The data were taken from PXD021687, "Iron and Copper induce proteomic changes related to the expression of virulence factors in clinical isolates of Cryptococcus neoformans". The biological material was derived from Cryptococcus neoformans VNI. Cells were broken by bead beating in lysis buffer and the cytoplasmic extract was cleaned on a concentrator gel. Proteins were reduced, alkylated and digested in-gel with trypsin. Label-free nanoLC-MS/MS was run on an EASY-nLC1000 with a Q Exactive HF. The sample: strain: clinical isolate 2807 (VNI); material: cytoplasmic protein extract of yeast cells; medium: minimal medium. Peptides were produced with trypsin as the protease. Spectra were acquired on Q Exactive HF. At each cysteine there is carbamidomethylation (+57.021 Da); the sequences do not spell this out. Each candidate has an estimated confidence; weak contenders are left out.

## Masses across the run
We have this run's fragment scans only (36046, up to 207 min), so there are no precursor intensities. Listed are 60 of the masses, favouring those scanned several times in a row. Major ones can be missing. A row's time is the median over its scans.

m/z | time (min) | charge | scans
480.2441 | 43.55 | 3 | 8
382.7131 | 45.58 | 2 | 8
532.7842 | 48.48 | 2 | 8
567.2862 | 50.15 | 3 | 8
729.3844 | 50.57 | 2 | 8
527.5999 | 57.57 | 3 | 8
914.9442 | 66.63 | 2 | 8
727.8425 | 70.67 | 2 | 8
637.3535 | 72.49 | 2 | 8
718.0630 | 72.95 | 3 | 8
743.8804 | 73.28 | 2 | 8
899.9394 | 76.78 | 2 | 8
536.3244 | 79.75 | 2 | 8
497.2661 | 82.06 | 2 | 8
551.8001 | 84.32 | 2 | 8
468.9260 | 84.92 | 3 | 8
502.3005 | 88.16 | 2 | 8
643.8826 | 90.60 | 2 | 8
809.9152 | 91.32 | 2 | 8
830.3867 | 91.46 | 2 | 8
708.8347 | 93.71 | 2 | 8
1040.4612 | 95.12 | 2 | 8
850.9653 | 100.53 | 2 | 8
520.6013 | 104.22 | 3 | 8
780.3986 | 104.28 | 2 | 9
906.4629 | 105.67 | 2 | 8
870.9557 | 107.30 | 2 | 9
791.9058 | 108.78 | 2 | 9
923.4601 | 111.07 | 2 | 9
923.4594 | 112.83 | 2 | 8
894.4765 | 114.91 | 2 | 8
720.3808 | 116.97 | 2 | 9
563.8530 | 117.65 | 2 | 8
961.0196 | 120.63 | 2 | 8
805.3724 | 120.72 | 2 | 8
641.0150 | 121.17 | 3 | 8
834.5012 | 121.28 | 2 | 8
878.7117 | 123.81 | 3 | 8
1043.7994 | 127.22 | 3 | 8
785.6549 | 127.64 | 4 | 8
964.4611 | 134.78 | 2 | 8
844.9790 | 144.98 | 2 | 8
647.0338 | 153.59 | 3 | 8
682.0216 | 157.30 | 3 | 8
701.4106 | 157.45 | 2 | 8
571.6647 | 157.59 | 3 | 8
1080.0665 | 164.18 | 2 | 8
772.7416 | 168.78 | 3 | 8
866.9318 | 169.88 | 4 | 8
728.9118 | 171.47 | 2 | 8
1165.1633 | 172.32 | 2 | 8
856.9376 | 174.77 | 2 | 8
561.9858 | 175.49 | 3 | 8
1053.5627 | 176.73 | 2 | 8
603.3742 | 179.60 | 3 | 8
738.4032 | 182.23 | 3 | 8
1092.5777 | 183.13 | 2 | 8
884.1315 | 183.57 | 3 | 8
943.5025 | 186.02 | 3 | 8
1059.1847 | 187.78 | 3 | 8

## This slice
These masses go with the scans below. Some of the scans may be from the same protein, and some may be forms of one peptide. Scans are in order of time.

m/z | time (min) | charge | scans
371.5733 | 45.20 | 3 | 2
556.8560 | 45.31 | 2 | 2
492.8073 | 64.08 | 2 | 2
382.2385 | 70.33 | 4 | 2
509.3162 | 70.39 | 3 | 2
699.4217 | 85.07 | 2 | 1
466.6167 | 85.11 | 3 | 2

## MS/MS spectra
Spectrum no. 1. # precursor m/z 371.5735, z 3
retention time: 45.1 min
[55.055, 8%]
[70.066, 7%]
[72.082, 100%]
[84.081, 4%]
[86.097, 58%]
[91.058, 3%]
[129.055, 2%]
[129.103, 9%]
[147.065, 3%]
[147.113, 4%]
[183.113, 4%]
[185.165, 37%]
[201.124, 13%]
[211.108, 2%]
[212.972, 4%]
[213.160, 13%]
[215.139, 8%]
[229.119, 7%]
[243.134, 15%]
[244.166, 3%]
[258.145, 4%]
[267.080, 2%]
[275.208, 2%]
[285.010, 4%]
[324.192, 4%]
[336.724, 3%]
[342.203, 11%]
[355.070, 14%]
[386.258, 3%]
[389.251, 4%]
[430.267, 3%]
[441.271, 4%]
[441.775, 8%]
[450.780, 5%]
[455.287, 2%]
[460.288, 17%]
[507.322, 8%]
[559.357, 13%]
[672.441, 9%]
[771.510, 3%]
Peak labels: 72.082 is imm. V, 86.097 is imm. L/I, 185.165 is a2, 460.288 is y4, 243.134 is LE internal, 201.124 is EV-28 internal, 213.160 is b2, 559.357 is y5, 342.203 is b3, 672.441 is y6, 129.103 is y1-18, 215.139 is LE-28 internal, 507.322 is y9^2+, 441.775 is y8-18^2+, 229.119 is EV internal, 450.780 is y8^2+, 441.271 is b4, 389.251 is y3, 84.081 is imm. K-17, 324.192 is b3-18, 147.113 is y1, 386.258 is y7^2+, 771.510 is y7, 336.724 is y6^2+, 211.108 is EV-18 internal, 455.287 is LEVL internal, 275.208 is y2
Leading candidate: VLEVLVANKK [0.99]
From: Hsp60-like protein (CNAG_03891, J9VJ21)

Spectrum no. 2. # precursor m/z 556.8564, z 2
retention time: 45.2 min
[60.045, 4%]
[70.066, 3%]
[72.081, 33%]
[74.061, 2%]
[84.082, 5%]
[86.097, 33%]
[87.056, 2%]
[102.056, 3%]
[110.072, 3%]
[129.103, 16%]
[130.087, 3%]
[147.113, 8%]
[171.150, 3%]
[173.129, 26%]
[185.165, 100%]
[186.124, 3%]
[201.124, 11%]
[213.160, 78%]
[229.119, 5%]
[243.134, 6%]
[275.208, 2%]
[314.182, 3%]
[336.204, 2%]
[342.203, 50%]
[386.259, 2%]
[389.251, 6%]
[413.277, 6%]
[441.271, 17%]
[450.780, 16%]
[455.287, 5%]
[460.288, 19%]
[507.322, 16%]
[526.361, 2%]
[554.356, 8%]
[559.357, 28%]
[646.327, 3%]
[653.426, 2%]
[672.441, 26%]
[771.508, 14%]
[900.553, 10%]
The same neutral mass as scan 1, in a different charge state and at about the same time. Recurring here: that scan's y3, y4, y5, y6, y7, y7^2+, y8^2+ and y9^2+.
Peak labels: 185.165 is a2, 213.160 is b2, 342.203 is b3, 86.097 is imm. L/I, 72.081 is imm. V, 559.357 is y5, 672.441 is y6, 460.288 is y4, 441.271 is b4, 450.780 is y8^2+, 129.103 is y1-18, 507.322 is y9^2+, 771.508 is y7, 201.124 is EV-28 internal, 900.553 is y8, 554.356 is b5, 147.113 is y1, 389.251 is y3, 413.277 is a4, 243.134 is LE internal, 229.119 is EV internal, 455.287 is LEVL internal, 84.082 is imm. K-17, 102.056 is imm. E, 314.182 is ANK internal, 130.087 is y1-17, 386.259 is y7^2+, 275.208 is y2, 87.056 is imm. N, 526.361 is a5, 653.426 is b6
Leading candidate: VLEVLVANKK [0.99]
From: Hsp60-like protein (CNAG_03891, J9VJ21)

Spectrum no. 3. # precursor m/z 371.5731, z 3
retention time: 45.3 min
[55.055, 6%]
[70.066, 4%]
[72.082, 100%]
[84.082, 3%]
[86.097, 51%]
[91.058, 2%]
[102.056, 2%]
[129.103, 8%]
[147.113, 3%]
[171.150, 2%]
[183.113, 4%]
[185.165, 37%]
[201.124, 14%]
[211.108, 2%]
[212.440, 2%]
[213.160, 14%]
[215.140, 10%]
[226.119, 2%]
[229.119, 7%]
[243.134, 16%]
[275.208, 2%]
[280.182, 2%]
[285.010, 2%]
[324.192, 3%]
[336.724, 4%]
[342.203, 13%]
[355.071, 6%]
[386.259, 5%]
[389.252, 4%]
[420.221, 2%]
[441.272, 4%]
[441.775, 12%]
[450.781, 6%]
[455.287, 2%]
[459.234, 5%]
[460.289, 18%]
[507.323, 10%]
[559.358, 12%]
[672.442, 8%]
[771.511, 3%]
Same neutral mass as scan 2, at another charge and at about the same time. Shared peaks include scan 2's y3, y4, y5, y6, y7, y7^2+, y8^2+ and y9^2+.
Peak labels: 72.082 is imm. V, 86.097 is imm. L/I, 185.165 is a2, 460.289 is y4, 243.134 is LE internal, 213.160 is b2, 201.124 is EV-28 internal, 342.203 is b3, 559.358 is y5, 441.775 is y8-18^2+, 215.140 is LE-28 internal, 507.323 is y9^2+, 129.103 is y1-18, 672.442 is y6, 229.119 is EV internal, 450.781 is y8^2+, 386.259 is y7^2+, 336.724 is y6^2+, 441.272 is b4, 389.252 is y3, 84.082 is imm. K-17, 324.192 is b3-18, 147.113 is y1, 771.511 is y7, 275.208 is y2, 211.108 is EV-18 internal, 280.182 is y5^2+, 455.287 is LEVL internal, 102.056 is imm. E
Leading candidate: VLEVLVANKK [0.99]
From: Hsp60-like protein (CNAG_03891, J9VJ21)

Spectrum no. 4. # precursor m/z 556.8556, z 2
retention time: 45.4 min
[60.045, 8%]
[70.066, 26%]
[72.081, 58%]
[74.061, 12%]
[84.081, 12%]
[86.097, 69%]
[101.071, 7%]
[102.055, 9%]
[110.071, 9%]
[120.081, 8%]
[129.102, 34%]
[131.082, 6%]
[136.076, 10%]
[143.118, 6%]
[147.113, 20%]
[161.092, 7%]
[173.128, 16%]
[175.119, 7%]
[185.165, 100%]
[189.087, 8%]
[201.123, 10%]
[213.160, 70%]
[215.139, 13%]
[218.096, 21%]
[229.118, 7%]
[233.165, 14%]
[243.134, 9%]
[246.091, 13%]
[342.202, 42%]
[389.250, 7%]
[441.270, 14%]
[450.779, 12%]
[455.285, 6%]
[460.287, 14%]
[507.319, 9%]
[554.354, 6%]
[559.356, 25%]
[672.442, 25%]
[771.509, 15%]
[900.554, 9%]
Same neutral mass as scan 3, at another charge and at about the same time. The peaks in common include that scan's y1, y3, y4, y5, y6, y7, y8^2+ and y9^2+.
Peak labels: 185.165 is a2, 213.160 is b2, 86.097 is imm. L/I, 72.081 is imm. V, 342.202 is b3, 129.102 is y1-18, 559.356 is y5, 672.442 is y6, 147.113 is y1, 771.509 is y7, 441.270 is b4, 460.287 is y4, 215.139 is LE-28 internal, 84.081 is imm. K-17, 450.779 is y8^2+, 201.123 is EV-28 internal, 900.554 is y8, 507.319 is y9^2+, 243.134 is LE internal, 102.055 is imm. E, 229.118 is EV internal, 389.250 is y3, 455.285 is LEVL internal, 554.354 is b5
Leading candidate: VLEVLVANKK [0.99]
From: Hsp60-like protein (CNAG_03891, J9VJ21)

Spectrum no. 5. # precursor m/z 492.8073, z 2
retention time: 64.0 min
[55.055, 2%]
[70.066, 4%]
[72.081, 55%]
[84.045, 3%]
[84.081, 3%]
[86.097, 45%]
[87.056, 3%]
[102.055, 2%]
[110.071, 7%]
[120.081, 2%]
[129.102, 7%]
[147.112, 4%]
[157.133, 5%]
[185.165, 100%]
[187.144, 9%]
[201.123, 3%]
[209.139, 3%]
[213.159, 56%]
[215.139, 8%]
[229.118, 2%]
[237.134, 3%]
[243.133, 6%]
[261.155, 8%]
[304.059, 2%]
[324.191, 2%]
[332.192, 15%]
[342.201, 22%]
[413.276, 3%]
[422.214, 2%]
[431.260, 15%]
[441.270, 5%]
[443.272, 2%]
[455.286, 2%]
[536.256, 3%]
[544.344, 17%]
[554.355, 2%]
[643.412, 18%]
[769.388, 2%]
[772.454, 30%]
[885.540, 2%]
Relative to scan 4, the neutral mass is about 128.10 Da lighter. The peaks in common include scan 4's b2, b3, b4, b5 and y1. Shifted by that mass: that scan's y3 to 261.155 (y2 here), y4 to 332.192 (y3 here), y5 to 431.260 (y4 here), y6 to 544.344 (y5 here), y7 to 643.412 (y6 here).
Peak labels: 185.165 is a2, 213.159 is b2, 72.081 is imm. V, 86.097 is imm. L/I, 772.454 is y7, 342.201 is b3, 643.412 is y6, 544.344 is y5, 332.192 is y3, 431.260 is y4, 215.139 is LE-28 internal, 261.155 is y2, 129.102 is y1-18, 243.133 is LE internal, 441.270 is b4, 147.112 is y1, 87.056 is imm. N, 84.081 is imm. K-17, 413.276 is a4, 84.045 is imm. E-18, 201.123 is EV-28 internal, 885.540 is y8, 324.191 is b3-18, 229.118 is EV internal, 554.355 is b5, 102.055 is imm. E, 455.286 is LEVL internal, 443.272 is y8^2+
Leading candidate: VLEVLVANK [0.99]
From: Hsp60-like protein (CNAG_03891, J9VJ21)

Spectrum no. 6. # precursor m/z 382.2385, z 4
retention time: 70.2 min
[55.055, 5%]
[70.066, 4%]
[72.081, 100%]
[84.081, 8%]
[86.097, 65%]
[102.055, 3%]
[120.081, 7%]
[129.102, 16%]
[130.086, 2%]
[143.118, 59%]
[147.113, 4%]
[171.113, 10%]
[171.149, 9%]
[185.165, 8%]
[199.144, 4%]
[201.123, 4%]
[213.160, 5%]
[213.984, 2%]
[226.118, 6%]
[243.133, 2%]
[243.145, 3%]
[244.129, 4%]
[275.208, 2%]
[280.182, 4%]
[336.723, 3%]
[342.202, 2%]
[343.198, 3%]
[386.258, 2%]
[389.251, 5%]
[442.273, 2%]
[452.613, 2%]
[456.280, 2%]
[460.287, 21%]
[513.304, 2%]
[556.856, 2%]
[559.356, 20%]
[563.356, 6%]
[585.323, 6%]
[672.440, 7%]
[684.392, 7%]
Relative to scan 1, the neutral mass is about 413.23 Da heavier. Shared peaks include scan 1's y1, y2, y3, y4, y5, y6, y6^2+ and y7^2+.
Peak labels: 72.081 is imm. V, 86.097 is imm. L/I, 143.118 is a2, 460.287 is y4, 559.356 is y5, 129.102 is y1-18, 171.113 is b2, 185.165 is VL-28 internal, 84.081 is imm. K-17, 672.440 is y6, 389.251 is y3, 213.160 is VL internal, 280.182 is y5^2+, 147.113 is y1, 244.129 is DK internal, 336.723 is y6^2+, 243.145 is NK internal, 343.198 is VDK internal, 102.055 is imm. E, 513.304 is b5, 342.202 is VLE internal, 275.208 is y2, 386.258 is y7^2+, 452.613 is y12^3+, 130.086 is y1-17, 556.856 is y10^2+, 243.133 is LE internal, 456.280 is DKVL internal
Leading candidate: AVDKVLEVLVANKK [0.99]
From: Hsp60-like protein (CNAG_03891, J9VJ21)

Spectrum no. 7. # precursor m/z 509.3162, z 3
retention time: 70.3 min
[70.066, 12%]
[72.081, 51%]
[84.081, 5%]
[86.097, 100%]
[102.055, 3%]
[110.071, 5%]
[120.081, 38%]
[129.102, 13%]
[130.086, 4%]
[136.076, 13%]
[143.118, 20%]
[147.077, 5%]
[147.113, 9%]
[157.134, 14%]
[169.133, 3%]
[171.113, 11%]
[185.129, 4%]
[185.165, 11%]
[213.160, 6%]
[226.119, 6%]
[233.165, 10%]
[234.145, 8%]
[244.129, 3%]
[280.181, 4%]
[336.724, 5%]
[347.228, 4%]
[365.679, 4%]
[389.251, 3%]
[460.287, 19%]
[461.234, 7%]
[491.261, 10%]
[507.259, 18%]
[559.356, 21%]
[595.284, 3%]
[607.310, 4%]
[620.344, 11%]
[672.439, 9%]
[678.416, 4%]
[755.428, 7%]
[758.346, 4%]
Same neutral mass as scan 6, in a different charge state and at about the same time. Recurring here: scan 6's b2, y1, y3, y4, y5, y5^2+, y6 and y6^2+.
Peak labels: 86.097 is imm. L/I, 72.081 is imm. V, 559.356 is y5, 143.118 is a2, 460.287 is y4, 129.102 is y1-18, 171.113 is b2, 185.165 is VL-28 internal, 147.113 is y1, 672.439 is y6, 755.428 is b7, 213.160 is VL internal, 84.081 is imm. K-17, 336.724 is y6^2+, 678.416 is y12^2+, 130.086 is y1-17, 280.181 is y5^2+, 389.251 is y3, 244.129 is DK internal, 102.055 is imm. E
Leading candidate: AVDKVLEVLVANKK [0.99]
From: Hsp60-like protein (CNAG_03891, J9VJ21)
Probable second peptide in the scan: ALEHSGYFICLSK/3 at m/z 508.92, with 185.129 is b2, 234.145 is y2, 347.228 is y3, 507.259 is y4, 595.284 is b6, 620.344 is y5, 758.346 is b7

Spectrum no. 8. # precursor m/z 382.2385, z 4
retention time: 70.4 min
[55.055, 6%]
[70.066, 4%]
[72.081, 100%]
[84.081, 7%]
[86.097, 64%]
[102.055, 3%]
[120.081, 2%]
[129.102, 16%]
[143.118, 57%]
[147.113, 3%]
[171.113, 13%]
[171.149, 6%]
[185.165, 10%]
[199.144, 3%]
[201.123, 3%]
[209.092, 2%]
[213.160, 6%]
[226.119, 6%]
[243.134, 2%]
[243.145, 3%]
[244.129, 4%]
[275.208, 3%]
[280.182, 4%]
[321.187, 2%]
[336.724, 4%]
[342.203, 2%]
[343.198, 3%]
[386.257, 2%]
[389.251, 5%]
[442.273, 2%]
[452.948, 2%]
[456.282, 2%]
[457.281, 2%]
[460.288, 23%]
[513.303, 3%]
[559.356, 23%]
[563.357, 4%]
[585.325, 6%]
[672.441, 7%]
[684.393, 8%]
Same precursor as scan 6 and at about the same time. Recurring here: that scan's y2, y3, y4, y5, y5^2+, y6, y6^2+ and y7^2+.
Peak labels: 72.081 is imm. V, 86.097 is imm. L/I, 143.118 is a2, 460.288 is y4, 559.356 is y5, 129.102 is y1-18, 171.113 is b2, 185.165 is VL-28 internal, 84.081 is imm. K-17, 672.441 is y6, 213.160 is VL internal, 389.251 is y3, 336.724 is y6^2+, 280.182 is y5^2+, 244.129 is DK internal, 275.208 is y2, 102.055 is imm. E, 243.145 is NK internal, 147.113 is y1, 343.198 is VDK internal, 513.303 is b5, 342.203 is VLE internal, 386.257 is y7^2+, 456.282 is DKVL internal, 243.134 is LE internal
Leading candidate: AVDKVLEVLVANKK [0.99]
From: Hsp60-like protein (CNAG_03891, J9VJ21)

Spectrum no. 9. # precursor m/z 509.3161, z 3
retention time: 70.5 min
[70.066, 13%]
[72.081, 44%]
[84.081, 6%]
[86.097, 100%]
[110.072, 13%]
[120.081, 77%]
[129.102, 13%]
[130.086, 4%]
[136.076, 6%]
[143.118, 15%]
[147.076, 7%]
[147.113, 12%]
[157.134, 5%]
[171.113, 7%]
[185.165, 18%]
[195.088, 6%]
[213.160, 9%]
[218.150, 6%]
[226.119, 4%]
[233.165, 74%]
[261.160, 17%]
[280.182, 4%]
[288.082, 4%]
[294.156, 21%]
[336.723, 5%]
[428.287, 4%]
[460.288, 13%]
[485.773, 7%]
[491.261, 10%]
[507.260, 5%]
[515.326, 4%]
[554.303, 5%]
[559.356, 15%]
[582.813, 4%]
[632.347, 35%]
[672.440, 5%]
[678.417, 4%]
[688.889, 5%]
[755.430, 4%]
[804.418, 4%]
The same precursor as scan 7 and at about the same time. The peaks in common include scan 7's b7, y1, y4, y5, y5^2+, y6, y6^2+ and y12^2+.
Peak labels: 86.097 is imm. L/I, 72.081 is imm. V, 143.118 is a2, 559.356 is y5, 460.288 is y4, 129.102 is y1-18, 147.113 is y1, 171.113 is b2, 84.081 is imm. K-17, 336.723 is y6^2+, 672.440 is y6, 678.417 is y12^2+, 280.182 is y5^2+, 755.430 is b7, 130.086 is y1-17
Leading candidate: AVDKVLEVLVANKK [0.90]
From: Hsp60-like protein (CNAG_03891, J9VJ21)

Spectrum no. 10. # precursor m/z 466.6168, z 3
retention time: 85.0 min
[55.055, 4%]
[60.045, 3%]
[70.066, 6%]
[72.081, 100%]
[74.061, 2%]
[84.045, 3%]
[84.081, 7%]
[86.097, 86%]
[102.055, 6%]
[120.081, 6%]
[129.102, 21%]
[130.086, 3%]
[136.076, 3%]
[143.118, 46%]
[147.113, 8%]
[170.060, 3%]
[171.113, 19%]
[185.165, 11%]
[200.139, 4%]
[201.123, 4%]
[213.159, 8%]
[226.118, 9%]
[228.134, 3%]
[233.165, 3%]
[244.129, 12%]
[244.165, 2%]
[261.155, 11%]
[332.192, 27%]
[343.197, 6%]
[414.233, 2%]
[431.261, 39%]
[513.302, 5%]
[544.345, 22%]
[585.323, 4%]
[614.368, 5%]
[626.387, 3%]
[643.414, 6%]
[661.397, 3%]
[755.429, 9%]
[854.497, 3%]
Compared with scan 6, this peptide measures about 128.10 Da lighter. The peaks in common include scan 6's b2, b5 and y1. Shifted by that mass: that scan's y3 to 261.155 (y2 here), y4 to 332.192 (y3 here), y5 to 431.261 (y4 here), y6 to 544.345 (y5 here).
Peak labels: 72.081 is imm. V, 86.097 is imm. L/I, 143.118 is a2, 431.261 is y4, 332.192 is y3, 544.345 is y5, 129.102 is y1-18, 171.113 is b2, 244.129 is y2-17, 261.155 is y2, 185.165 is VL-28 internal, 755.429 is b7, 213.159 is VL internal, 147.113 is y1, 84.081 is imm. K-17, 102.055 is imm. E, 643.414 is y6, 343.197 is VDK internal, 513.302 is b5, 614.368 is y11^2+, 626.387 is b6, 130.086 is y1-17, 854.497 is b8, 84.045 is imm. E-18, 74.061 is y1^2+, 414.233 is b4
Leading candidate: AVDKVLEVLVANK [0.99]
From: Hsp60-like protein (CNAG_03891, J9VJ21)

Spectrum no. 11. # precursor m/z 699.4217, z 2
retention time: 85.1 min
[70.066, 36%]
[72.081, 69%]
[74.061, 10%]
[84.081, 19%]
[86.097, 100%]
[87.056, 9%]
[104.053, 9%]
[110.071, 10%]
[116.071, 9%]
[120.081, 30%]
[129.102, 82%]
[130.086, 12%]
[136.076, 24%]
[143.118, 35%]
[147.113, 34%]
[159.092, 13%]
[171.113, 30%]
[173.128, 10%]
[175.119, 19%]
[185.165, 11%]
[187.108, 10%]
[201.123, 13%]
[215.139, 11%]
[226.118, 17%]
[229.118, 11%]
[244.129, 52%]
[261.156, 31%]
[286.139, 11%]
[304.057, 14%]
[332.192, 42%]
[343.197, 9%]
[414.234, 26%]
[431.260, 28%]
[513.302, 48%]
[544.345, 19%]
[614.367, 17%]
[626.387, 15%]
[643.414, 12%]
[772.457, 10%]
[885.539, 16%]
Same neutral mass as scan 10, in a different charge state and at about the same time. Shared peaks include that scan's b6, y1, y2, y3, y4, y5, y6 and y11^2+.
Peak labels: 86.097 is imm. L/I, 129.102 is y1-18, 72.081 is imm. V, 244.129 is y2-17, 513.302 is b5, 332.192 is y3, 143.118 is a2, 147.113 is y1, 261.156 is y2, 171.113 is b2, 431.260 is y4, 414.234 is b4, 84.081 is imm. K-17, 544.345 is y5, 614.367 is y11^2+, 885.539 is y8, 626.387 is b6, 201.123 is EV-28 internal, 643.414 is y6, 130.086 is y1-17, 229.118 is EV internal, 286.139 is b3, 772.457 is y7, 87.056 is imm. N, 343.197 is VDK internal
Leading candidate: AVDKVLEVLVANK [0.99]
From: Hsp60-like protein (CNAG_03891, J9VJ21)

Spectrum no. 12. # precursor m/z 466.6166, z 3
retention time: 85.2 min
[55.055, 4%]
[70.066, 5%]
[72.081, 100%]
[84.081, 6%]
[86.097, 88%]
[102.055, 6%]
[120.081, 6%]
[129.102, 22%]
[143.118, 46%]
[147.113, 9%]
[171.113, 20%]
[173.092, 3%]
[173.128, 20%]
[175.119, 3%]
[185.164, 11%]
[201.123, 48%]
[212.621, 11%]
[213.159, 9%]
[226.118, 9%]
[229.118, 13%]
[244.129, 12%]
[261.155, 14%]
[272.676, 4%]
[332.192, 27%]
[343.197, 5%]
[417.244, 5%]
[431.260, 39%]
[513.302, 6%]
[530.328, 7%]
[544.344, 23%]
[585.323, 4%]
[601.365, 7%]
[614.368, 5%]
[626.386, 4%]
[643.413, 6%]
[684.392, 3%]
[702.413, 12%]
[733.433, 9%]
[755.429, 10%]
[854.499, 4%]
The same precursor as scan 10 and at about the same time. Shared peaks include that scan's b8, y1, y2, y3, y4, y5, y6 and y11^2+.
Peak labels: 72.081 is imm. V, 86.097 is imm. L/I, 143.118 is a2, 431.260 is y4, 332.192 is y3, 544.344 is y5, 129.102 is y1-18, 171.113 is b2, 261.155 is y2, 244.129 is y2-17, 185.164 is VL-28 internal, 755.429 is b7, 213.159 is VL internal, 147.113 is y1, 643.413 is y6, 102.055 is imm. E, 84.081 is imm. K-17, 513.302 is b5, 343.197 is VDK internal, 614.368 is y11^2+, 854.499 is b8, 626.386 is b6, 272.676 is y5^2+
Leading candidate: AVDKVLEVLVANK [0.99]
From: Hsp60-like protein (CNAG_03891, J9VJ21)
Probable second peptide in the scan: DITALIER/2 at m/z 465.77, with 175.119 is y1, 229.118 is b2, 417.244 is y3, 530.328 is y4, 601.365 is y5, 702.413 is y6

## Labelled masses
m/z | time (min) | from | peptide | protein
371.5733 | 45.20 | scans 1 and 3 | VLEVLVANKK | Hsp60-like protein (J9VJ21)
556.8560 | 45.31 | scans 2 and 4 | VLEVLVANKK | Hsp60-like protein (J9VJ21)
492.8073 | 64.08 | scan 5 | VLEVLVANK | Hsp60-like protein (J9VJ21)
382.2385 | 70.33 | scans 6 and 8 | AVDKVLEVLVANKK | Hsp60-like protein (J9VJ21)
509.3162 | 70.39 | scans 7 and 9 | AVDKVLEVLVANKK | Hsp60-like protein (J9VJ21)
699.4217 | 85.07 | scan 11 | AVDKVLEVLVANK | Hsp60-like protein (J9VJ21)
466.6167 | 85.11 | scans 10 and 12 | AVDKVLEVLVANK | Hsp60-like protein (J9VJ21)

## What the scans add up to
- Scans 1, 2, 3, 4, 5, 6, 7, 8, 9, 10, 11 and 12: 4 peptides of Hsp60-like protein (CNAG_03891, J9VJ21). These scans cover residues 149-162 of its 581 residues.